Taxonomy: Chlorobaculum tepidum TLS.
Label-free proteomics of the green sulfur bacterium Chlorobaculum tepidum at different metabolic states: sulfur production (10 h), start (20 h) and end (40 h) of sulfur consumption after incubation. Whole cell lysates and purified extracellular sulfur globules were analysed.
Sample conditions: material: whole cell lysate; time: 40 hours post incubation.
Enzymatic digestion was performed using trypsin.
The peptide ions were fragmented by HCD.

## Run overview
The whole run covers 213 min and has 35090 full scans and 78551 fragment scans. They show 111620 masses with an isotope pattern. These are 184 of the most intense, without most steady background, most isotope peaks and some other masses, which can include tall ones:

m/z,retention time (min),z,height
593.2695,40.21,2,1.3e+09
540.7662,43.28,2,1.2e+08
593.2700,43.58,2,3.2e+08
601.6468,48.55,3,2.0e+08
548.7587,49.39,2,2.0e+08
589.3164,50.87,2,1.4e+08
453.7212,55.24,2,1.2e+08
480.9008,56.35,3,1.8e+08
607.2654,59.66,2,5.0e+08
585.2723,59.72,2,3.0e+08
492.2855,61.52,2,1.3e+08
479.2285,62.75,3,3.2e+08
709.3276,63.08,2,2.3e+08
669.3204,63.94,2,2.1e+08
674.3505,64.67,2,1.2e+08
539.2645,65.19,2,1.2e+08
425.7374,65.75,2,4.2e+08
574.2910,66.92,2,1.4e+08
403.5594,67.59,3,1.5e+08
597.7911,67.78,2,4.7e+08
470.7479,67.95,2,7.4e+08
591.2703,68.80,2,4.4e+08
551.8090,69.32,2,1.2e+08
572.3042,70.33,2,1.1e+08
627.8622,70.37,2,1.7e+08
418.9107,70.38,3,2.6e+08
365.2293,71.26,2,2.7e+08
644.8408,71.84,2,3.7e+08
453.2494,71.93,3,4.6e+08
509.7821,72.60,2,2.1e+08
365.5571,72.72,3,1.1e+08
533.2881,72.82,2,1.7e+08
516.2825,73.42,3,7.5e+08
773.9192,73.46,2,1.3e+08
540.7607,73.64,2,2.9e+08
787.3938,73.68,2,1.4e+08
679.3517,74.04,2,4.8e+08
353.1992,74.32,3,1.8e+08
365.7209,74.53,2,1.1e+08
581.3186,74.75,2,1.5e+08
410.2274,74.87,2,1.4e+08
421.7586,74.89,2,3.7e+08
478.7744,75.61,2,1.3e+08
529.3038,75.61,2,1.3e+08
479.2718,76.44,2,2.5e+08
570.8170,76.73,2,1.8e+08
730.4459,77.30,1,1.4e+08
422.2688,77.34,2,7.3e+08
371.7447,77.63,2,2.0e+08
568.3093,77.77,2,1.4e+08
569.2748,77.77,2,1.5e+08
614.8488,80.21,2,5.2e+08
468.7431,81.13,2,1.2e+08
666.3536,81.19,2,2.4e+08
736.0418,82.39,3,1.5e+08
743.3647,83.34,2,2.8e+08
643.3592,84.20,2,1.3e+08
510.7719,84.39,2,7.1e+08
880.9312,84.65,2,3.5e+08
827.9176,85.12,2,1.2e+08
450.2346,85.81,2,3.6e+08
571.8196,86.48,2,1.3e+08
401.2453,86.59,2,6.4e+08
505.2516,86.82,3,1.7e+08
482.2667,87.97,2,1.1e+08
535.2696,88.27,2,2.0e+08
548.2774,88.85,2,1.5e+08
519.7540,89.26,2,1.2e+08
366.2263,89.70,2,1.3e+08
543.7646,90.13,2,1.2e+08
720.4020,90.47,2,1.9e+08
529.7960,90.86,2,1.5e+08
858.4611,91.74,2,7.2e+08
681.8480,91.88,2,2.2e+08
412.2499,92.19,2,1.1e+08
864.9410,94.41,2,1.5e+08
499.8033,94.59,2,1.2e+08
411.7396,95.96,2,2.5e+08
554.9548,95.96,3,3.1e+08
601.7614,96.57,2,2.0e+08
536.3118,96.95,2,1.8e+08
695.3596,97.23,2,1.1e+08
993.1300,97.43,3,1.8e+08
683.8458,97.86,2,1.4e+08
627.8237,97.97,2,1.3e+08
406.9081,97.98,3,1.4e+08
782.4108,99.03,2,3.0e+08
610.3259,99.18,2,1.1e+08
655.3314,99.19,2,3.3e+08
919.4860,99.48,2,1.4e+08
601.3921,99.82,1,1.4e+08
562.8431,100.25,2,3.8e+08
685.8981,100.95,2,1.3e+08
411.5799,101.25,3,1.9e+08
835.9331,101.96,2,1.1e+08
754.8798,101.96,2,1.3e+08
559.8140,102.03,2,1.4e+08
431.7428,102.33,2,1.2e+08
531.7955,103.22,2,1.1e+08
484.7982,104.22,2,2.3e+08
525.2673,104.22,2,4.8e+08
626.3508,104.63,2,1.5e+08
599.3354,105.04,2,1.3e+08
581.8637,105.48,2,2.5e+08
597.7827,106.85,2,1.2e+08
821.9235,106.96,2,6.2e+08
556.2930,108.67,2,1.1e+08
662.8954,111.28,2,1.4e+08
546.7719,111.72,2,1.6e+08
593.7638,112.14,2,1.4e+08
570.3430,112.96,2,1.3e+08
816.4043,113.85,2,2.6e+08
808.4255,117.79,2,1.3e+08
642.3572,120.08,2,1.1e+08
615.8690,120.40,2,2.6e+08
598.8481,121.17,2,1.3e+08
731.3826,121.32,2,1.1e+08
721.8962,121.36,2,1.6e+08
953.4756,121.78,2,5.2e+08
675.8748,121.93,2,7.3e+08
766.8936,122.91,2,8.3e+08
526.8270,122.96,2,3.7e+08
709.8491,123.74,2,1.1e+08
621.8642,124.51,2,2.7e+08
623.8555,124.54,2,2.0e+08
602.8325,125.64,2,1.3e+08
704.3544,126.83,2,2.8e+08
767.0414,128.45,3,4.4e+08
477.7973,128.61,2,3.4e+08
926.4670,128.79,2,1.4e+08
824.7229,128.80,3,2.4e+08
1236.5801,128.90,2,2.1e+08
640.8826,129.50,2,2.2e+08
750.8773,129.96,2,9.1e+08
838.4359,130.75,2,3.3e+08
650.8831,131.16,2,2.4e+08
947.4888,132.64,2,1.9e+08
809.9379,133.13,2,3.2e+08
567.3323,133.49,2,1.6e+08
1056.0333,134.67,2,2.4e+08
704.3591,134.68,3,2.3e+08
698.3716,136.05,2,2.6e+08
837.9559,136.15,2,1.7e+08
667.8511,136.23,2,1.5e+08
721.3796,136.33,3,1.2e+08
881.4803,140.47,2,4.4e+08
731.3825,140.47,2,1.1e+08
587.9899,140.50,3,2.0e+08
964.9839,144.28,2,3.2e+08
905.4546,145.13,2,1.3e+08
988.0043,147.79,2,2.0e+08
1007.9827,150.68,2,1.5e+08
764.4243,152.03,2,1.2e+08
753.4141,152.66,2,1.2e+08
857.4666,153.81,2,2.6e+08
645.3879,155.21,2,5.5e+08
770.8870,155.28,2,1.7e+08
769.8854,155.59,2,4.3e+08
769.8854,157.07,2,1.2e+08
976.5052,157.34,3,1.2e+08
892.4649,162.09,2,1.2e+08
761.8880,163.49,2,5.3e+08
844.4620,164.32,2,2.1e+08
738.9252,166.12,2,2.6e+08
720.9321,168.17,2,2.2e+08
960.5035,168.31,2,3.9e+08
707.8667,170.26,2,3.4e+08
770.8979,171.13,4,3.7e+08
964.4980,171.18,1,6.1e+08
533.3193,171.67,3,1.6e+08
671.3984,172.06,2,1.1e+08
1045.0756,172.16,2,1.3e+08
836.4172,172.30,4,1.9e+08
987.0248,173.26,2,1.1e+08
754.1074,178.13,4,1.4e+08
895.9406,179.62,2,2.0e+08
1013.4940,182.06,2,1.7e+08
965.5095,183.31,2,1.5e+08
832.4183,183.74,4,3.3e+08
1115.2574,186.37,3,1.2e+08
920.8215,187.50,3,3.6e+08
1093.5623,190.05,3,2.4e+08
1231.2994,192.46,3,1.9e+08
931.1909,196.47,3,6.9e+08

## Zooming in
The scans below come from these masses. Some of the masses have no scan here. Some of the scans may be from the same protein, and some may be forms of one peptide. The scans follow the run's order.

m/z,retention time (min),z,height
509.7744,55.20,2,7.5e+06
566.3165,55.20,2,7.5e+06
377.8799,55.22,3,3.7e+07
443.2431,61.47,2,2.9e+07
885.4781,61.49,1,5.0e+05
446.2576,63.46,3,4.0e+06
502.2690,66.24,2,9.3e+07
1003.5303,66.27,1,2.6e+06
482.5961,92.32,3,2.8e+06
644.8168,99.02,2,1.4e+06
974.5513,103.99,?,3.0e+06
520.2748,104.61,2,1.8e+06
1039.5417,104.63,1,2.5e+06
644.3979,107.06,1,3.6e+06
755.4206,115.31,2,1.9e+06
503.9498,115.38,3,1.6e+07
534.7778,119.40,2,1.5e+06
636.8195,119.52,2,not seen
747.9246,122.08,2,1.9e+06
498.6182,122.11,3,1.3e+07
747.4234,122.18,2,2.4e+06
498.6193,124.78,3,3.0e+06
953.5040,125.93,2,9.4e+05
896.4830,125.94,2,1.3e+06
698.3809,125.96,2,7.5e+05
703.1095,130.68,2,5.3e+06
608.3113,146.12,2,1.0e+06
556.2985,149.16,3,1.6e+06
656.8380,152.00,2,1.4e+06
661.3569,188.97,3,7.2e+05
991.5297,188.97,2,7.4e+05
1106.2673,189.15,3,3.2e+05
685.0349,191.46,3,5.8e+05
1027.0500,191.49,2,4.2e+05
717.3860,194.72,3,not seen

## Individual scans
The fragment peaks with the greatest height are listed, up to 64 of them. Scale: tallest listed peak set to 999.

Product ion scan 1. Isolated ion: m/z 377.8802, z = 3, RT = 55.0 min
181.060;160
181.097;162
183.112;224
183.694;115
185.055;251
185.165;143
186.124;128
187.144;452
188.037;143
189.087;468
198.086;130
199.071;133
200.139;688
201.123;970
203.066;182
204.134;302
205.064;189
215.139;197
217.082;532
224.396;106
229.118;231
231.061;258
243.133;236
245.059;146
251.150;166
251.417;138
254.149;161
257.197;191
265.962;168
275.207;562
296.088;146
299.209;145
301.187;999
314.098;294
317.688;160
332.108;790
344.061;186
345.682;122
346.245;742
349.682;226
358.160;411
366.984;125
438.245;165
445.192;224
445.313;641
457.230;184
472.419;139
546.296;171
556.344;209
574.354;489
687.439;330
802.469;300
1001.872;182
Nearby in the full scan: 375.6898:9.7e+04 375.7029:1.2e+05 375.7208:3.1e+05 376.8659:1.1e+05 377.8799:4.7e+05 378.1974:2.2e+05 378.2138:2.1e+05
What it could be:
1. ITDDIEVAKK - firm, 99%
Ion assignments:
* 187.144 = a2
* 215.139 = b2
* 257.197 = y2-H2O
* 275.207 = y2
* 299.209 = int. VAK
* 314.098 = int. TDD-H2O
* 332.108 = int. TDD
* 346.245 = y3
* 358.160 = int. DIE
* 445.192 = b4
* 445.313 = y4
* 457.230 = int. DIEV
* 556.344 = y5-H2O
* 574.354 = y5
* 687.439 = y6
* 802.469 = y7

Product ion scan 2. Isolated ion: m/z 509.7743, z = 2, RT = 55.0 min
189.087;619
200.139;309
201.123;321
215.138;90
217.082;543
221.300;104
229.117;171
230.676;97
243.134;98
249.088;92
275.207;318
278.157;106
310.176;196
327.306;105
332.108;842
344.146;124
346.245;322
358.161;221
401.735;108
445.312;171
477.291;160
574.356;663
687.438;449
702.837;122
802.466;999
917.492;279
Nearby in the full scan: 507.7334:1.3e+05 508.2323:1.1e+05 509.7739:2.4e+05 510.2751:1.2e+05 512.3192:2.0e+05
Against scan 1, this peptide measures about 113.08 Da lighter. The two peak together, so the shorter may have broken off the longer in the ion source. The peaks in common include scan 1's y2, y3, y4, y5, y6 and y7. Moved by the same mass: that scan's b4 to 332.108 (b3 here).
What it could be:
1. TDDIEVAKK - firm, 99%
Ion assignments:
* 189.087 = a2
* 200.139 = int. AK
* 201.123 = int. DI-CO
* 215.138 = int. IE-CO
* 217.082 = b2
* 229.117 = int. DI
* 243.134 = int. IE
* 275.207 = y2
* 332.108 = b3
* 344.146 = int. DDI
* 346.245 = y3
* 358.161 = int. DIE
* 401.735 = y7++
* 445.312 = y4
* 574.356 = y5
* 687.438 = y6
* 802.466 = y7
* 917.492 = y8

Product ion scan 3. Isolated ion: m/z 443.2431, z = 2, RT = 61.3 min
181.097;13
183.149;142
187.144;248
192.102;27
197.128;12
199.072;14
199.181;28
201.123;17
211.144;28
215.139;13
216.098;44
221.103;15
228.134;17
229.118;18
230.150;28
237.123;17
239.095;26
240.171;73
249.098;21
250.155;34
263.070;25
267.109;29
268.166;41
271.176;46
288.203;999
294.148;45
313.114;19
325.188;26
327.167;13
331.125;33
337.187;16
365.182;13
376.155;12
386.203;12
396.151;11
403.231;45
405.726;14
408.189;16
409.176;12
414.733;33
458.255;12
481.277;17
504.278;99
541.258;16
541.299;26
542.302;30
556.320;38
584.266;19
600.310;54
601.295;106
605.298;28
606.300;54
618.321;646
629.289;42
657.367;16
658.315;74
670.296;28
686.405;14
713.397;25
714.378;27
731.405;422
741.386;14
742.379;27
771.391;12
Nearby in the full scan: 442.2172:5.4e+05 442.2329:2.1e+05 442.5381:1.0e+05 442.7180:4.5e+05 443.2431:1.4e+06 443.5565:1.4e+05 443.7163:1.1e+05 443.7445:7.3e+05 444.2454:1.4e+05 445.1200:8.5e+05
What it could be:
1. GPINTDIR - firm, 99%
Ion assignments:
* 183.149 = int. PI-CO
* 201.123 = int. DI-CO
* 211.144 = int. PI
* 216.098 = int. NT
* 228.134 = int. IN
* 229.118 = int. DI
* 240.171 = a3
* 250.155 = b3-H2O
* 268.166 = b3
* 271.176 = y2-NH3
* 288.203 = y2
* 313.114 = int. NTD-H2O
* 325.188 = int. PIN
* 331.125 = int. NTD
* 365.182 = b4-NH3
* 386.203 = y3-NH3
* 403.231 = y3
* 405.726 = y7-H2O++
* 414.733 = y7++
* 504.278 = y4
* 600.310 = y5-H2O
* 601.295 = y5-NH3
* 618.321 = y5
* 713.397 = y6-H2O
* 714.378 = y6-NH3
* 731.405 = y6

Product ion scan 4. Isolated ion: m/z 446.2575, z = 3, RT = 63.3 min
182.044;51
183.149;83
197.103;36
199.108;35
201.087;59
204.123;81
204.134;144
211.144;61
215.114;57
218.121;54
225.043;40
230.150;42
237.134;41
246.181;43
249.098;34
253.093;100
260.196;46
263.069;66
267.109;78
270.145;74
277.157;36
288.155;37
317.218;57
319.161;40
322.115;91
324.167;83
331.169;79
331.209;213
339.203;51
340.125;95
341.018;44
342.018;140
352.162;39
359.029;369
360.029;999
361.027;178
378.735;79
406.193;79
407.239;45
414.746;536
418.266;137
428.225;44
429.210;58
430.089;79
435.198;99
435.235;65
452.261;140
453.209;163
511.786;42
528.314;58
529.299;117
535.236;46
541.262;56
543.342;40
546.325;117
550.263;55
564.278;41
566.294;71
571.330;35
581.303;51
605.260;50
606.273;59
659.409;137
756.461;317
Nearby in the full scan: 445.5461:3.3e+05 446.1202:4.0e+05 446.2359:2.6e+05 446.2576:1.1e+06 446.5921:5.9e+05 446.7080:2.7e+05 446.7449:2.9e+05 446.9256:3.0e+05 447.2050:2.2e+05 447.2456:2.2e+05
What it could be:
1. KSVHEPLQTGLK - firm, 99%
Ion assignments:
* 199.108 = b2-NH3
* 218.121 = b4-NH3++
* 260.196 = y2
* 317.218 = y3
* 324.167 = int. SVH
* 331.169 = b6-NH3++
* 339.203 = int. PLQ
* 378.735 = y7++
* 418.266 = y4
* 435.235 = b4-NH3
* 452.261 = b4
* 453.209 = int. SVHE
* 511.786 = y9++
* 528.314 = y5-H2O
* 529.299 = y5-NH3
* 546.325 = y5
* 564.278 = b5-NH3
* 581.303 = b5
* 659.409 = y6
* 756.461 = y7

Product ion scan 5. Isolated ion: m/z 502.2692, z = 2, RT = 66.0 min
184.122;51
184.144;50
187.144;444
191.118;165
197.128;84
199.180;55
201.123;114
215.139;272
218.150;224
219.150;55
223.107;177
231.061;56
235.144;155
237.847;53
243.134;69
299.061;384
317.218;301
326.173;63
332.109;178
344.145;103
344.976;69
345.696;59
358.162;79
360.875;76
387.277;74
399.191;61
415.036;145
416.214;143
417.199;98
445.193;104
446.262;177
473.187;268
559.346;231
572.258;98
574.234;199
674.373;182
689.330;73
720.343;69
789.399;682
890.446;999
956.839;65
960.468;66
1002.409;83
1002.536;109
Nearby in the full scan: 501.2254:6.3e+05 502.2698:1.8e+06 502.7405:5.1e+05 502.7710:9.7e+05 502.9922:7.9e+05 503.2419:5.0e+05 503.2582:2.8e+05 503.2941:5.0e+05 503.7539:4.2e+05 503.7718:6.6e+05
Compared with scan 1, the neutral mass is about 128.09 Da lighter. Recurring here: that scan's b2 and b4. Shifted by that mass: scan 1's y3 to 218.150 (y2 here), y4 to 317.218 (y3 here), y5 to 446.262 (y4 here), y6 to 559.346 (y5 here), y7 to 674.373 (y6 here).
What it could be:
1. ITDDIEVAK - firm, 99%
Ion assignments:
* 187.144 = a2
* 197.128 = b2-H2O
* 201.123 = y2-NH3
* 215.139 = b2
* 218.150 = y2
* 231.061 = int. DD
* 243.134 = int. IE
* 317.218 = y3
* 332.109 = int. TDD
* 344.145 = int. DDI
* 358.162 = int. DIE
* 417.199 = a4
* 445.193 = b4
* 446.262 = y4
* 473.187 = int. DDIE
* 559.346 = y5
* 674.373 = y6
* 789.399 = y7
* 890.446 = y8

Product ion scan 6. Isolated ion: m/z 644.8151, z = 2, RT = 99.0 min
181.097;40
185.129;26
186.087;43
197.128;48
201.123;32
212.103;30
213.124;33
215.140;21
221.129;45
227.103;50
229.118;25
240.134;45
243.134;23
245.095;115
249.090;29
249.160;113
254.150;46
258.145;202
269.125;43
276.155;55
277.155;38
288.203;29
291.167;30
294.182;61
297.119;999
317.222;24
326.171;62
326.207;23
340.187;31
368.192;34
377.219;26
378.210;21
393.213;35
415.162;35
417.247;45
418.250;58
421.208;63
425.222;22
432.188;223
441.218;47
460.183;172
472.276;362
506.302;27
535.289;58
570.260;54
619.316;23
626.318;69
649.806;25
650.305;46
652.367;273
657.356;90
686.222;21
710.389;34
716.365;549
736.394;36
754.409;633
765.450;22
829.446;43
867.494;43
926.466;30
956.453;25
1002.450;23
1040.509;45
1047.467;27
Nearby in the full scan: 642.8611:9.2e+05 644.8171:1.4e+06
What it could be:
1. (pyro)-QGQYIPM(ox)PVEK - firm, 99%
Ion assignments:
* 186.087 = int. GQ
* 197.128 = int. PV
* 201.123 = int. VE-CO
* 229.118 = int. VE
* 245.095 = int. PM(ox)
* 249.160 = int. YI-CO
* 258.145 = y2-H2O
* 269.125 = a3
* 276.155 = y2
* 277.155 = int. YI
* 297.119 = b3
* 326.171 = int. PVE
* 432.188 = a4
* 441.218 = int. PM(ox)PV
* 460.183 = b4
* 472.276 = y4
* 570.260 = int. PM(ox)PVE
* 619.316 = y5
* 652.367 = y6-CH4SO
* 716.365 = y6
* 765.450 = y7-CH4SO
* 829.446 = y7
Probably mixed in: SGIYLPPGVQEK, 2+, precursor 644.35. Ions: b4 421.208, y6 657.356, y7 754.409, y8 867.494

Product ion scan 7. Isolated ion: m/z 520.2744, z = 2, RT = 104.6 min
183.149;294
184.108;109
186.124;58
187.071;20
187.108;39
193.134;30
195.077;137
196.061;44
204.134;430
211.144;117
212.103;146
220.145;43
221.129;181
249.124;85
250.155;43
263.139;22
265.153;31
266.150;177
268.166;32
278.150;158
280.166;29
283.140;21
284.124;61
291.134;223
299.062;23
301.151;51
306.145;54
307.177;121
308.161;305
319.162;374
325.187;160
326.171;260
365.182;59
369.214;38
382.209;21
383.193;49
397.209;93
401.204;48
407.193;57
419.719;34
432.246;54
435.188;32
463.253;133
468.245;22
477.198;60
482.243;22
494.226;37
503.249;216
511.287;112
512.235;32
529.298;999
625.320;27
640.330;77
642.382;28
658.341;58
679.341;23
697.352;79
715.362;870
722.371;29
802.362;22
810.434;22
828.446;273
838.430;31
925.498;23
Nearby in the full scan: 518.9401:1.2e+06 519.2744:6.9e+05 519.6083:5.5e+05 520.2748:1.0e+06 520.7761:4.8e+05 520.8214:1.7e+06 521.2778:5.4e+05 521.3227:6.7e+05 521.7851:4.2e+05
What it could be:
1. NPLGEPIDGK - firm, 99%
Ion assignments:
* 183.149 = int. PL-CO
* 184.108 = a2
* 186.124 = y2-H2O
* 187.071 = int. GE
* 187.108 = y2-NH3
* 195.077 = b2-NH3
* 204.134 = y2
* 211.144 = int. PL
* 212.103 = b2
* 265.153 = y5++
* 268.166 = int. PLG
* 284.124 = int. GEP
* 301.151 = y3-H2O
* 307.177 = b3-H2O
* 308.161 = b3-NH3
* 319.162 = y3
* 325.187 = b3
* 326.171 = int. PID
* 365.182 = b4-NH3
* 382.209 = b4
* 383.193 = int. PIDG
* 397.209 = int. PLGE
* 432.246 = y4
* 463.253 = y9++
* 494.226 = b5-NH3
* 511.287 = y5-H2O
* 529.298 = y5
* 640.330 = y6-H2O
* 658.341 = y6
* 697.352 = y7-H2O
* 715.362 = y7
* 810.434 = y8-H2O
* 828.446 = y8
* 925.498 = y9

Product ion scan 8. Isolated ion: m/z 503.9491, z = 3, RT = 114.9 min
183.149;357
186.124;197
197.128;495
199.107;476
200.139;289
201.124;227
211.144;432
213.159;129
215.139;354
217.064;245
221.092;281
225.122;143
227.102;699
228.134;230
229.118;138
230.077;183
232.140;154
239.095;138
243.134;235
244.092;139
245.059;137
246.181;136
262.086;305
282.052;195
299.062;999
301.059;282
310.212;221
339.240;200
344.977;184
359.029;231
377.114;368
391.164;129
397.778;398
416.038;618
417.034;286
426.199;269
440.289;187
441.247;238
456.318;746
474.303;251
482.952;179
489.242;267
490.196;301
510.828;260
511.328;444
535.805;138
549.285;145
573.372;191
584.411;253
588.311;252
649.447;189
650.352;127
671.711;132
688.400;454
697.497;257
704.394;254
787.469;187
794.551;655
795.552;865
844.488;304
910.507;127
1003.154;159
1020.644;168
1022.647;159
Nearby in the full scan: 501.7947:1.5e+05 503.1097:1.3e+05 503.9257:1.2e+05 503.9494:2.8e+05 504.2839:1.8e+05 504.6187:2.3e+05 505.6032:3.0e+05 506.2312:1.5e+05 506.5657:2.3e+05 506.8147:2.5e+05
What it could be:
1. M(ox)NDLPEPLKPLVK - firm, 99%
Ion assignments:
* 245.059 = b2-NH3
* 246.181 = y2
* 262.086 = b2
* 310.212 = int. PLV
* 339.240 = int. PLK
* 377.114 = b3
* 397.778 = y7++
* 426.199 = b4-CH4SO
* 456.318 = y4
* 490.196 = b4
* 510.828 = y9++
* 584.411 = y5
* 697.497 = y6
* 794.551 = y7
* 1020.644 = y9

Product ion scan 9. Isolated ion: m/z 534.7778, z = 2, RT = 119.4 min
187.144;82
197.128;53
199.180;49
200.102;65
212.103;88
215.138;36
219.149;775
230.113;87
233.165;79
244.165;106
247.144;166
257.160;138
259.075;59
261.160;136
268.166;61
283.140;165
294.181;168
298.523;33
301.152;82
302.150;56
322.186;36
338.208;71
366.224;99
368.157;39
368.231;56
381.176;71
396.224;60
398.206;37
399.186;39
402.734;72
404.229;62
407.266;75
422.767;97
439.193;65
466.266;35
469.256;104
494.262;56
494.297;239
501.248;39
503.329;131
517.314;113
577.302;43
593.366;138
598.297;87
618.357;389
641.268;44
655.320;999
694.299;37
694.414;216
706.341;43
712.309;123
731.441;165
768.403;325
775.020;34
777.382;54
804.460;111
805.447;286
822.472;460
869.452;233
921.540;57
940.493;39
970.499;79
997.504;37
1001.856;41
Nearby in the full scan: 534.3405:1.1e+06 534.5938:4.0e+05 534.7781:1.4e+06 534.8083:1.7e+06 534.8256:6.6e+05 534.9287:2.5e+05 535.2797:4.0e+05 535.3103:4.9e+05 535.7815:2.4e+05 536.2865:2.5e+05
What it could be:
1. AGATIGEFFR - firm, 99%
Ion assignments:
* 200.102 = b3
* 212.103 = int. GAT-H2O
* 230.113 = int. GAT
* 283.140 = b4-H2O
* 301.152 = b4
* 322.186 = y2
* 396.224 = b5-H2O
* 469.256 = y3
* 598.297 = y4
* 655.320 = y5
* 768.403 = y6
* 869.452 = y7
* 940.493 = y8
* 997.504 = y9

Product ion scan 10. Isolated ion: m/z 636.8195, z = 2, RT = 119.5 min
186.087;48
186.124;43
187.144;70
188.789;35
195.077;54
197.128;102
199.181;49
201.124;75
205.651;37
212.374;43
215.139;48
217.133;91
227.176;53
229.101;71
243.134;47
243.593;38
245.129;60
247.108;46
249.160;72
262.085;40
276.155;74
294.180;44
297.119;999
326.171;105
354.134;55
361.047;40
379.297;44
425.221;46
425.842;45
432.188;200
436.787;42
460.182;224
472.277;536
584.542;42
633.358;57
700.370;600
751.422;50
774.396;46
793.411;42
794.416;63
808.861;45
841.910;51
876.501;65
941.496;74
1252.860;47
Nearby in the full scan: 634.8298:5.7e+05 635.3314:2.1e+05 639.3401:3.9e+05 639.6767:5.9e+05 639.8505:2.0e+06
Relative to scan 6, the neutral mass is about 15.99 Da lighter. Shared peaks include scan 6's b3, b4, y2 and y4. Shifted by that mass: scan 6's y6 to 700.370.
What it could be:
1. (pyro)-QGQYIPMPVEK - firm, 99%
Ion assignments:
* 186.087 = int. GQ
* 197.128 = int. PV
* 229.101 = int. PM
* 276.155 = y2
* 297.119 = b3
* 326.171 = int. PVE
* 425.221 = int. PMPV
* 432.188 = a4
* 460.182 = b4
* 472.277 = y4
* 700.370 = y6

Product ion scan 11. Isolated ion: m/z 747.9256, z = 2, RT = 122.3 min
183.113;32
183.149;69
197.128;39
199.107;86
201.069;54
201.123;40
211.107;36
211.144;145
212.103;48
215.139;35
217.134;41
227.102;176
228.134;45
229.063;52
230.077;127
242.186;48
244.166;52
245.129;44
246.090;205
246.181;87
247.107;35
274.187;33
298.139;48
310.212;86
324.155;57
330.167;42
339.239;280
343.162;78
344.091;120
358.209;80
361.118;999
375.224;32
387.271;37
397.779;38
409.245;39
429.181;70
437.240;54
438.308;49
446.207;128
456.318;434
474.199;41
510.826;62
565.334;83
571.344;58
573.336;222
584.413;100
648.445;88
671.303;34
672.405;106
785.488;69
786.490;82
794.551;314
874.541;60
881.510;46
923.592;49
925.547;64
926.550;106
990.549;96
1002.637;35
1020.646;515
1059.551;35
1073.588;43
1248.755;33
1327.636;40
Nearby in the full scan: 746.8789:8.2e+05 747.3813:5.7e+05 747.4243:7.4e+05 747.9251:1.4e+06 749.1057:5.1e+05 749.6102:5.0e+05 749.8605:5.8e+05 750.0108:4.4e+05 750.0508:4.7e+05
What it could be:
1. MNDLPEPLKPLVK selected as M+1 - firm, 99%
Ion assignments:
* 183.149 = int. LP-CO
* 199.107 = int. PE-CO
* 211.144 = int. LP
* 227.102 = int. PE
* 229.063 = b2-NH3
* 230.077 = int. ND
* 242.186 = int. LK
* 246.090 = b2
* 246.181 = y2
* 310.212 = int. PLV
* 324.155 = int. PEP
* 339.239 = int. PLK
* 343.162 = int. NDL
* 344.091 = b3-NH3
* 361.118 = b3
* 397.779 = y7++
* 437.240 = int. LPEP
* 438.308 = y4-H2O
* 446.207 = a4
* 456.318 = y4
* 474.199 = b4
* 510.826 = y9++
* 565.334 = int. PEPLK
* 584.413 = y5
* 648.445 = int. PLKPLV
* 794.551 = y7
* 923.592 = y8
* 1002.637 = y9-H2O
* 1020.646 = y9
* 1248.755 = y11

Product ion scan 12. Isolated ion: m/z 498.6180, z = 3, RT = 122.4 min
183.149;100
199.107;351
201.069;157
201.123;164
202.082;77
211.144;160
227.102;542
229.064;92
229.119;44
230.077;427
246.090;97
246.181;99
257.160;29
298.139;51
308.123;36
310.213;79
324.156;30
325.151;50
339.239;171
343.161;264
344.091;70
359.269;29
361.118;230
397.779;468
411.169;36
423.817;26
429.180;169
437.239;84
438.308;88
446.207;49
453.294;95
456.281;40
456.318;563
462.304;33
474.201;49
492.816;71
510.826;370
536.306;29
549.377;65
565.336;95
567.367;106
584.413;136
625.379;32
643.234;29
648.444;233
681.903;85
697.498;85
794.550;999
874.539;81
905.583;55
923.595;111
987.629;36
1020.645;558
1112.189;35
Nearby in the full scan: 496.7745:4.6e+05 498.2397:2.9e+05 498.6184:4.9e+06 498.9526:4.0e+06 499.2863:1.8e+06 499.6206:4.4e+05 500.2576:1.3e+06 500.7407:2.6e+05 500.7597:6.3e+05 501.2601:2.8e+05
Compared with scan 8, the neutral mass is about 15.99 Da lighter. The peaks in common include scan 8's y2, y4, y5, y6, y7, y7++, y9 and y9++. Shifted by that mass: scan 8's b2 to 246.090, b3 to 361.118, b4 to 474.201.
What it could be:
1. MNDLPEPLKPLVK - firm, 99%
Ion assignments:
* 183.149 = int. LP-CO
* 199.107 = int. PE-CO
* 201.123 = int. DL-CO
* 202.082 = int. ND-CO
* 211.144 = int. LP
* 227.102 = int. PE
* 229.064 = b2-NH3
* 229.119 = int. DL
* 230.077 = int. ND
* 246.090 = b2
* 246.181 = y2
* 310.213 = int. PLV
* 324.156 = int. PEP
* 339.239 = int. PLK
* 343.161 = int. NDL
* 344.091 = b3-NH3
* 359.269 = y3
* 361.118 = b3
* 397.779 = y7++
* 437.239 = int. LPEP
* 438.308 = y4-H2O
* 446.207 = a4
* 453.294 = y8-H2O++
* 456.318 = y4
* 462.304 = y8++
* 474.201 = b4
* 510.826 = y9++
* 549.377 = int. PLKPL
* 565.336 = int. PEPLK
* 567.367 = y10++
* 584.413 = y5
* 648.444 = int. PLKPLV
* 681.903 = y12++
* 697.498 = y6
* 794.550 = y7
* 905.583 = y8-H2O
* 923.595 = y8
* 1020.645 = y9

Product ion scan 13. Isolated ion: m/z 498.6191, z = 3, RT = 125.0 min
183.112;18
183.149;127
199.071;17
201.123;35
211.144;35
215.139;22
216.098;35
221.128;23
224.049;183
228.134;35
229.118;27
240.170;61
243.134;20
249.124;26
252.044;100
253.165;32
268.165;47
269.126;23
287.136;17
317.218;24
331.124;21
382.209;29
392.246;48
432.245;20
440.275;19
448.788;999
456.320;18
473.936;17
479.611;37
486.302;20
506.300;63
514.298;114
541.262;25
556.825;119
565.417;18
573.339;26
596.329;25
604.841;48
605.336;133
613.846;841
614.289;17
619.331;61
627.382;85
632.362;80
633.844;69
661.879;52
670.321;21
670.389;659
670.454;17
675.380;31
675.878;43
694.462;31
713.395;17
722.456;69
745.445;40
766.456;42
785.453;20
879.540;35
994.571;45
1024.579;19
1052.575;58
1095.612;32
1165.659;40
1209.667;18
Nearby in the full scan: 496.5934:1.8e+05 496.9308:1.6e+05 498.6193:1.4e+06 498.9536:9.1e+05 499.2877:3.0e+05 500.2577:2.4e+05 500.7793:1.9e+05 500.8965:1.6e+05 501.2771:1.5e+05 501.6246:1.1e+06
What it could be:
1. GPINTDIRLPLER - firm, 99%
Ion assignments:
* 183.149 = int. PI-CO
* 201.123 = int. DI-CO
* 211.144 = int. PI
* 215.139 = int. LE-CO
* 216.098 = int. NT
* 228.134 = int. IN
* 229.118 = int. DI
* 240.170 = a3
* 243.134 = int. LE
* 268.165 = b3
* 287.136 = y2-NH3
* 331.124 = int. NTD
* 382.209 = b4
* 392.246 = y6++
* 440.275 = y7-NH3++
* 448.788 = y7++
* 479.611 = y12+++
* 506.300 = y8++
* 514.298 = y4
* 541.262 = int. PINTD
* 556.825 = y9++
* 604.841 = y10-H2O++
* 605.336 = y10-NH3++
* 613.846 = y10++
* 627.382 = y5
* 661.879 = y11-NH3++
* 670.389 = y11++
* 766.456 = y6-NH3
* 879.540 = y7-NH3
* 994.571 = y8-NH3
* 1095.612 = y9-NH3
* 1209.667 = y10-NH3

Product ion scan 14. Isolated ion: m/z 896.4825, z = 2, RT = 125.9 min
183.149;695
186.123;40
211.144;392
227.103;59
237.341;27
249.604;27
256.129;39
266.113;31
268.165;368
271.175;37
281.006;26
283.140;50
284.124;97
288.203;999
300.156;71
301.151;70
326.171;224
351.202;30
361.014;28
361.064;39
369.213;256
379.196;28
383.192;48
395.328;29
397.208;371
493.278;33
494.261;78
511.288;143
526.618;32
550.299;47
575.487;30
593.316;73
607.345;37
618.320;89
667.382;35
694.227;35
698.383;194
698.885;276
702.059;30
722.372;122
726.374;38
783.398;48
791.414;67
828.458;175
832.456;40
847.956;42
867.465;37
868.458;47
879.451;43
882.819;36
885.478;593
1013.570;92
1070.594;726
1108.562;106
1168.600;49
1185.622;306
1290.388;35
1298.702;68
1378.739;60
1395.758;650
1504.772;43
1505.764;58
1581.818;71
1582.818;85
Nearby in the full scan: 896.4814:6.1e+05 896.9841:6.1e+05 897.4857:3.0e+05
What it could be:
1. PLGEPIDGKGPINTDIR - firm, 99%
Ion assignments:
* 183.149 = a2
* 186.123 = int. GK
* 211.144 = b2
* 227.103 = int. EP
* 266.113 = int. GEP-H2O
* 268.165 = b3
* 271.175 = y2-NH3
* 284.124 = int. GEP
* 288.203 = y2
* 300.156 = int. LGE
* 301.151 = int. DGK
* 326.171 = int. PID
* 369.213 = a4
* 379.196 = b4-H2O
* 383.192 = int. PIDG
* 397.208 = b4
* 494.261 = b5
* 511.288 = int. PIDGK
* 593.316 = y11++
* 607.345 = b6
* 618.320 = y5
* 698.383 = y13++
* 698.885 = y13++ 13C
* 722.372 = b7
* 791.414 = y15++
* 828.458 = y7
* 847.956 = y16++
* 867.465 = y8-H2O
* 868.458 = y8-NH3
* 885.478 = y8
* 1013.570 = y9
* 1070.594 = y10
* 1168.600 = y11-NH3
* 1185.622 = y11
* 1298.702 = y12
* 1378.739 = y13-NH3
* 1395.758 = y13
* 1504.772 = b15
* 1505.764 = b15 13C
* 1581.818 = y15
* 1582.818 = y15 13C

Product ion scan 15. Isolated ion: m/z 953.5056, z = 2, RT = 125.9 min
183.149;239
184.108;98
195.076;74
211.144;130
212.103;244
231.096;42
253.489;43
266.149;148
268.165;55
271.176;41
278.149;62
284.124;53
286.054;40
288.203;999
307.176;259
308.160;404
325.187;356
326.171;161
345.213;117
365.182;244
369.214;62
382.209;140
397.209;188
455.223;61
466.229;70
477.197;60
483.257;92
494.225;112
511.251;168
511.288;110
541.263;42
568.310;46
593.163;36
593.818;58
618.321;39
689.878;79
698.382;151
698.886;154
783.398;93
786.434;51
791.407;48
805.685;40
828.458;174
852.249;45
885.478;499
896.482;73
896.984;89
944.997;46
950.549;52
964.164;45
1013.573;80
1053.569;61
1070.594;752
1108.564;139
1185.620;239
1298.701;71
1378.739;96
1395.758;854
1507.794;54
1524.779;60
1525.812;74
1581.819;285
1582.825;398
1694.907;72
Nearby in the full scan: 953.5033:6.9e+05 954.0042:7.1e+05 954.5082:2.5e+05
Against scan 14, this peptide measures about 114.05 Da heavier. The two peak together, so the shorter may have broken off the longer in the ion source. Recurring here: that scan's y9, y10, y11, y12, y13, y13++, y15 and y15++. Moved by the same mass: that scan's b2 to 325.187 (b3 here), b3 to 382.209 (b4 here), b4 to 511.251 (b5 here).
What it could be:
1. NPLGEPIDGKGPINTDIR - firm, 99%
Ion assignments:
* 183.149 = int. PL-CO
* 184.108 = a2
* 195.076 = b2-NH3
* 211.144 = int. PL
* 212.103 = b2
* 268.165 = int. PLG
* 271.176 = y2-NH3
* 284.124 = int. GEP
* 288.203 = y2
* 307.176 = b3-H2O
* 308.160 = b3-NH3
* 325.187 = b3
* 326.171 = int. PID
* 365.182 = b4-NH3
* 382.209 = b4
* 397.209 = int. PLGE
* 483.257 = a5
* 494.225 = b5-NH3
* 511.251 = b5
* 511.288 = int. PIDGK
* 541.263 = int. PINTD
* 568.310 = int. PIDGKG
* 618.321 = y5
* 698.382 = y13++
* 698.886 = y13++ 13C
* 791.407 = y15++
* 828.458 = y7
* 885.478 = y8
* 896.482 = y17++
* 896.984 = y17++ 13C
* 944.997 = precursor-NH3++
* 1013.573 = y9
* 1053.569 = y10-NH3
* 1070.594 = y10
* 1185.620 = y11
* 1298.701 = y12
* 1378.739 = y13-NH3
* 1395.758 = y13
* 1581.819 = y15
* 1582.825 = y15 13C
* 1694.907 = y16

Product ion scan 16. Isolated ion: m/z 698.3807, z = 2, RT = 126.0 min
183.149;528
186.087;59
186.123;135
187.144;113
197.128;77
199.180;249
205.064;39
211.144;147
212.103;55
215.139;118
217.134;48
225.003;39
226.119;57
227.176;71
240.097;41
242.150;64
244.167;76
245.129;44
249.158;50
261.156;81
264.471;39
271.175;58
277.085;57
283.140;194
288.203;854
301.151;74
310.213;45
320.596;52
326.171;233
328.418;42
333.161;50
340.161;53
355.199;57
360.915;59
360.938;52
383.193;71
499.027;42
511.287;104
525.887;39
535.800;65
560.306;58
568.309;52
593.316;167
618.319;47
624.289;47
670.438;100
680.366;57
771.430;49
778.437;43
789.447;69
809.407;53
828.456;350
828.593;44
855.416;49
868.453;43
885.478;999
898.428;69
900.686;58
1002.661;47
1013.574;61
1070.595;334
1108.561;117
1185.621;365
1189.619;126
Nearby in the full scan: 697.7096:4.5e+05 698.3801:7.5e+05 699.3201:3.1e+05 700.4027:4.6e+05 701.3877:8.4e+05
Compared with scan 14, the neutral mass is about 396.20 Da lighter. The two peak together, so the shorter may have broken off the longer in the ion source. Shared peaks include scan 14's y2, y5, y7, y8, y9, y10, y11 and y11++. Moved by the same mass: scan 14's b7 to 326.171 (b3 here), b15 to 1108.561 (b11 here).
What it could be:
1. PIDGKGPINTDIR - firm, 99%
Ion assignments:
* 183.149 = a2
* 186.123 = int. GK
* 211.144 = b2
* 271.175 = y2-NH3
* 288.203 = y2
* 301.151 = int. DGK
* 326.171 = b3
* 355.199 = a4
* 383.193 = b4
* 511.287 = b5
* 535.800 = y10++
* 568.309 = b6
* 593.316 = y11++
* 618.319 = y5
* 828.456 = y7
* 868.453 = y8-NH3
* 885.478 = y8
* 1013.574 = y9
* 1070.595 = y10
* 1108.561 = b11
* 1185.621 = y11

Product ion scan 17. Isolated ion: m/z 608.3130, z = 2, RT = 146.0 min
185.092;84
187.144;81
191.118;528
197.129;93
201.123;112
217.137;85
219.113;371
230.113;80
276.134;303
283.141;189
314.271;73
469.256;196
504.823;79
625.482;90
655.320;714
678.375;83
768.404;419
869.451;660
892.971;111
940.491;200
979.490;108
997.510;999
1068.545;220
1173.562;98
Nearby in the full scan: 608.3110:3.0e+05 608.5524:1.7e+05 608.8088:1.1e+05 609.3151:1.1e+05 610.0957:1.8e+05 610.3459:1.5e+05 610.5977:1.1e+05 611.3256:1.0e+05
Relative to scan 9, this peptide measures about 147.07 Da heavier. Shared peaks include that scan's y3, y5, y6, y7, y8 and y9.
What it could be:
1. FAGATIGEFFR - firm, 99%
Ion assignments:
* 191.118 = a2
* 219.113 = b2
* 230.113 = int. GAT
* 276.134 = b3
* 469.256 = y3
* 655.320 = y5
* 768.404 = y6
* 869.451 = y7
* 940.491 = y8
* 997.510 = y9
* 1068.545 = y10

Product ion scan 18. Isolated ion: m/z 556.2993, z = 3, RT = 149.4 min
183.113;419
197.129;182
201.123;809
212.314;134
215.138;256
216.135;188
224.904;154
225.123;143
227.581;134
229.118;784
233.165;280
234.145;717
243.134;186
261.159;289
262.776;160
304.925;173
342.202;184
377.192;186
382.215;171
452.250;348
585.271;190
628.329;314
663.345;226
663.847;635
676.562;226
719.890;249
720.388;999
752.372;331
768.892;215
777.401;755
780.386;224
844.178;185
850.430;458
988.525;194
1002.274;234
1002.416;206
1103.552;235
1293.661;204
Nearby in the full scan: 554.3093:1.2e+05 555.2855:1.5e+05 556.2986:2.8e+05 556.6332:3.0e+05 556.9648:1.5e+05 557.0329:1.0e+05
What it could be:
1. LDLAQFRELEAFSK - good, 90%
Ion assignments:
* 201.123 = a2
* 215.138 = int. EL-CO
* 216.135 = y2-H2O
* 225.123 = int. EL-H2O
* 229.118 = b2
* 234.145 = y2
* 243.134 = int. EL
* 342.202 = b3
* 452.250 = y4
* 663.345 = y11++
* 719.890 = y12++
* 752.372 = b13-NH3++
* 768.892 = y13-NH3++
* 777.401 = y13++

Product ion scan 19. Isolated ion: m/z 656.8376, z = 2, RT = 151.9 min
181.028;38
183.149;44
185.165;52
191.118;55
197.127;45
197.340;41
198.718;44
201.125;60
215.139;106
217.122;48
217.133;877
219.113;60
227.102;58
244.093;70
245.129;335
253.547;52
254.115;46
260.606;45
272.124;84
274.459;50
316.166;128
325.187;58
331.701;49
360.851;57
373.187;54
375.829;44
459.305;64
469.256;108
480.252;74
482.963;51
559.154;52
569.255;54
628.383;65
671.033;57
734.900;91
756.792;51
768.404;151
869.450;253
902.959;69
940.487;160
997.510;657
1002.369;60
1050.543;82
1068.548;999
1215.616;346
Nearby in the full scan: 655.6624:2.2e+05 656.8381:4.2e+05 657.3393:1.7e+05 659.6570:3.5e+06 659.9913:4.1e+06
Compared with scan 17, this peptide measures about 97.05 Da heavier. Shared peaks include that scan's y3, y6, y7, y8, y9 and y10. Shifted by that mass: that scan's b2 to 316.166 (b3 here), b3 to 373.187 (b4 here).
What it could be:
1. PFAGATIGEFFR - firm, 99%
Ion assignments:
* 191.118 = int. FA-CO
* 197.127 = int. TI-H2O
* 215.139 = int. TI
* 217.133 = a2
* 219.113 = int. FA
* 245.129 = b2
* 316.166 = b3
* 373.187 = b4
* 469.256 = y3
* 768.404 = y6
* 869.450 = y7
* 940.487 = y8
* 997.510 = y9
* 1050.543 = y10-H2O
* 1068.548 = y10
* 1215.616 = y11

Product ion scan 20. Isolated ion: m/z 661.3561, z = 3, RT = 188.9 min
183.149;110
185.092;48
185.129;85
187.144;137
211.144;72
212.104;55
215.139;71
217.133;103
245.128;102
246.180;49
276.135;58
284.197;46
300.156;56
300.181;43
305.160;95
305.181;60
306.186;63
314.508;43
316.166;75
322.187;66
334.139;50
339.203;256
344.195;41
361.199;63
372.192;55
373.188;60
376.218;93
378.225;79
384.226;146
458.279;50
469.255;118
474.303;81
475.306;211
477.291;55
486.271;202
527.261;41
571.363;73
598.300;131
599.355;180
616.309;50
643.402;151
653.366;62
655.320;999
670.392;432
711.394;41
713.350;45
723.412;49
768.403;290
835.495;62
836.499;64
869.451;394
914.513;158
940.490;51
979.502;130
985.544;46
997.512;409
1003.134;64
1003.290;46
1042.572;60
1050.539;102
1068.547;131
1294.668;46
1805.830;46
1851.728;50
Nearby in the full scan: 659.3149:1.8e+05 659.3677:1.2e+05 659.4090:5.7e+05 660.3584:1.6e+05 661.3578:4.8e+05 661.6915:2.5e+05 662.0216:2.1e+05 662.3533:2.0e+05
Against scan 19, this peptide measures about 669.39 Da heavier. The peaks in common include scan 19's y3, y6, y7, y8, y9 and y10. Shifted by that mass: that scan's b2 to 914.513 (b8 here), b3 to 985.544 (b9 here), b4 to 1042.572 (b10 here).
What it could be:
1. PLQFIAPFAGATIGEFFR - firm, 99%
Ion assignments:
* 183.149 = a2
* 185.129 = int. IA
* 187.144 = int. TI-CO
* 211.144 = b2
* 215.139 = int. TI
* 217.133 = int. PF-CO
* 245.128 = int. PF
* 276.135 = int. QF
* 300.156 = int. IGE
* 305.160 = y2-NH3
* 316.166 = int. APF
* 322.187 = y2
* 334.139 = int. GEF
* 339.203 = b3
* 373.188 = int. PFAG
* 458.279 = a4
* 469.255 = y3
* 486.271 = b4
* 571.363 = a5
* 598.300 = y4
* 599.355 = b5
* 653.366 = b6-NH3
* 655.320 = y5
* 670.392 = b6
* 768.403 = y6
* 869.451 = y7
* 914.513 = b8
* 940.490 = y8
* 979.502 = y9-H2O
* 985.544 = b9
* 997.512 = y9
* 1042.572 = b10
* 1050.539 = y10-H2O
* 1068.547 = y10
* 1294.668 = y12-H2O

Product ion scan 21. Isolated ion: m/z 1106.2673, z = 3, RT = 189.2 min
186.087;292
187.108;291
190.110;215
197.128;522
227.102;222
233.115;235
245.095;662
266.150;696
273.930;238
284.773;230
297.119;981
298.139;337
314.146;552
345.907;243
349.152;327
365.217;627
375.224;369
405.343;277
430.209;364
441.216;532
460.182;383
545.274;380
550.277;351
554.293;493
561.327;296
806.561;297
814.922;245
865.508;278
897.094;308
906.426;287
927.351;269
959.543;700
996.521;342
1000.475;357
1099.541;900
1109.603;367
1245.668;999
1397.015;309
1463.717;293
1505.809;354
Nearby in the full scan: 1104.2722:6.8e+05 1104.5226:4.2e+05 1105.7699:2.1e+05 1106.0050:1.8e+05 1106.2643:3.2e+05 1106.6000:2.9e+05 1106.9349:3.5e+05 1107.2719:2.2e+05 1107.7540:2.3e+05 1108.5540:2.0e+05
What it could be:
1. QGQYIPM(ox)PVEKQVAIIFIGTQGLLDSVDLK - tentative, 60%
Ion assignments:
* 186.087 = b2
* 297.119 = b3-NH3
* 314.146 = b3
* 349.152 = int. GQY
* 375.224 = y3
* 441.216 = int. PM(ox)PV
* 460.182 = b4-NH3
* 561.327 = y5
* 959.543 = y9
* 1245.668 = y12
* 1505.809 = y14

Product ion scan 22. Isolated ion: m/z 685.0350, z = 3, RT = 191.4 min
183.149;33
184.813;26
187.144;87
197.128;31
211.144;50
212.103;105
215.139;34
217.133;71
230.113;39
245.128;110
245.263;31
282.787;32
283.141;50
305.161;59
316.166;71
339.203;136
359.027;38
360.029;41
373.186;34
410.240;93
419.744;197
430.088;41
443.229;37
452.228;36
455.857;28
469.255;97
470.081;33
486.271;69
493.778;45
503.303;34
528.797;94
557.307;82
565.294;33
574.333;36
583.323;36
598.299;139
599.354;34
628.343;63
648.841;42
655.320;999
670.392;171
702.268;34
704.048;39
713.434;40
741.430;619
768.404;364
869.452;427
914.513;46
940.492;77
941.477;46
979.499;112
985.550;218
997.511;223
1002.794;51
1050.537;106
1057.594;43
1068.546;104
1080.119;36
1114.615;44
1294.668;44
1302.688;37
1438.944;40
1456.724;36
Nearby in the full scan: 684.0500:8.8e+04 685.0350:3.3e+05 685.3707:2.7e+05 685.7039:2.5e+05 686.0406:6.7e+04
Against scan 20, this peptide measures about 71.04 Da heavier. Recurring here: scan 20's y3, y4, y5, y6, y7, y8, y9 and y10. Moved by the same mass: that scan's b3 to 410.240 (b4 here), b4 to 557.307 (b5 here), b5 to 670.392 (b6 here), b6 to 741.430 (b7 here), b8 to 985.550 (b9 here).
What it could be:
1. APLQFIAPFAGATIGEFFR - firm, 99%
Ion assignments:
* 183.149 = int. PL-CO
* 187.144 = int. TI-CO
* 197.128 = int. TI-H2O
* 211.144 = int. PL
* 212.103 = int. GAT-H2O
* 215.139 = int. TI
* 217.133 = int. PF-CO
* 230.113 = int. GAT
* 245.128 = int. PF
* 305.161 = y2-NH3
* 316.166 = int. APF
* 339.203 = int. PLQ
* 373.186 = int. PFAG
* 410.240 = b4
* 452.228 = y3-NH3
* 469.255 = y3
* 486.271 = int. PLQF
* 557.307 = b5
* 598.299 = y4
* 599.354 = int. PLQFI
* 655.320 = y5
* 670.392 = b6
* 713.434 = a7
* 741.430 = b7
* 768.404 = y6
* 869.452 = y7
* 940.492 = y8
* 979.499 = y9-H2O
* 985.550 = b9
* 997.511 = y9
* 1050.537 = y10-H2O
* 1068.546 = y10
* 1294.668 = y12-H2O

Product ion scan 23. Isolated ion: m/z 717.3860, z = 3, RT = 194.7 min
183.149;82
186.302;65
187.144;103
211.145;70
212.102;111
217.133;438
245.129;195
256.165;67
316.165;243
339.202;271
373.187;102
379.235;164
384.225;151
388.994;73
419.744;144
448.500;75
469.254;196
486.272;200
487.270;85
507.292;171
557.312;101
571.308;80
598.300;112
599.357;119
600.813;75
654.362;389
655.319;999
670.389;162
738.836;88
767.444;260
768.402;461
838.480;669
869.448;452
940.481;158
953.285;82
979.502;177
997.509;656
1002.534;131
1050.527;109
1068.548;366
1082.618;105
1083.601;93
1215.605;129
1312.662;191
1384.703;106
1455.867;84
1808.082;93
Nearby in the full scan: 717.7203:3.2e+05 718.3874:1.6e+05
Relative to scan 22, this peptide measures about 97.05 Da heavier. Shared peaks include that scan's y3, y4, y5, y6, y7, y8, y9 and y10. Moved by the same mass: scan 22's b4 to 507.292 (b5 here), b5 to 654.362 (b6 here), b6 to 767.444 (b7 here), b7 to 838.480 (b8 here), b9 to 1082.618 (b10 here).
What it could be:
1. PAPLQFIAPFAGATIGEFFR - firm, 99%
Ion assignments:
* 183.149 = int. PL-CO
* 211.145 = int. PL
* 217.133 = int. PF-CO
* 245.129 = int. PF
* 316.165 = int. APF
* 339.202 = int. PLQ
* 373.187 = int. PFAG
* 379.235 = b4
* 469.254 = y3
* 486.272 = int. PLQF
* 507.292 = b5
* 598.300 = y4
* 599.357 = int. PLQFI
* 654.362 = b6
* 655.319 = y5
* 670.389 = int. PLQFIA
* 767.444 = b7
* 768.402 = y6
* 838.480 = b8
* 869.448 = y7
* 940.481 = y8
* 979.502 = y9-H2O
* 997.509 = y9
* 1050.527 = y10-H2O
* 1068.548 = y10
* 1082.618 = b10
* 1215.605 = y11
* 1312.662 = y12

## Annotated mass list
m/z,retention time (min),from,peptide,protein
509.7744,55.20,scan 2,TDDIEVAKK,atpA
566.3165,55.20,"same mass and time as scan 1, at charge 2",ITDDIEVAKK,atpA
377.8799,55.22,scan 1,ITDDIEVAKK,atpA
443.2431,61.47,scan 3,GPINTDIR,atpA
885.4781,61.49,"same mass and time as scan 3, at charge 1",GPINTDIR,atpA
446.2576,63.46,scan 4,KSVHEPLQTGLK,atpA
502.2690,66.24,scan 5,ITDDIEVAK,atpA
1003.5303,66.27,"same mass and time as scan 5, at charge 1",ITDDIEVAK,atpA
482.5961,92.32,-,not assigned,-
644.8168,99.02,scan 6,(pyro)-QGQYIPM(ox)PVEK,atpA
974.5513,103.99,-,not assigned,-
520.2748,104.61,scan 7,NPLGEPIDGK,atpA
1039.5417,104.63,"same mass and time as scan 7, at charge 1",NPLGEPIDGK,atpA
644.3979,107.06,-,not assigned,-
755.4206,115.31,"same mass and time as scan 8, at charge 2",M(ox)NDLPEPLKPLVK,atpA
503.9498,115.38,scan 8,M(ox)NDLPEPLKPLVK,atpA
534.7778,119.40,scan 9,AGATIGEFFR,atpA
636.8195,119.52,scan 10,(pyro)-QGQYIPMPVEK,atpA
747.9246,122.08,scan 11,MNDLPEPLKPLVK selected as M+1,atpA
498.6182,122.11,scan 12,MNDLPEPLKPLVK,atpA
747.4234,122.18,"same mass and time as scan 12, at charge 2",MNDLPEPLKPLVK,atpA
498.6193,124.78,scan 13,GPINTDIRLPLER,atpA
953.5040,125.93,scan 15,NPLGEPIDGKGPINTDIR,atpA
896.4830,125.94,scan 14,PLGEPIDGKGPINTDIR,atpA
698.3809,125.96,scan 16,PIDGKGPINTDIR,atpA
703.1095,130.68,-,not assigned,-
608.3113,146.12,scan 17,FAGATIGEFFR,atpA
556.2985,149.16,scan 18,LDLAQFRELEAFSK,atpA
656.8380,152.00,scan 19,PFAGATIGEFFR,atpA
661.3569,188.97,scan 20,PLQFIAPFAGATIGEFFR,atpA
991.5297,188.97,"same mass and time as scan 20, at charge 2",PLQFIAPFAGATIGEFFR,atpA
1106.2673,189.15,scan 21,QGQYIPM(ox)PVEKQVAIIFIGTQGLLDSVDLK (uncertain),"atpA, if the peptide is right"
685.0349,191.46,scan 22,APLQFIAPFAGATIGEFFR,atpA
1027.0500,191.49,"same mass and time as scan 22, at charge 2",APLQFIAPFAGATIGEFFR,atpA
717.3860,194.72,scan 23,PAPLQFIAPFAGATIGEFFR,atpA

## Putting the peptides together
- Scans 1, 2, 3, 4, 5, 6, 7, 8, 9, 10, 11, 12, 13, 14, 15, 16, 17, 18, 19, 20, 22 and 23: 19 peptides of ATP synthase subunit alpha (atpA, Q8KAW8). These scans cover residues 111-133, 142-153, 233-252, 306-328, 404-417 and 442-452 of its 526 residues. Scan 21 may belong here too.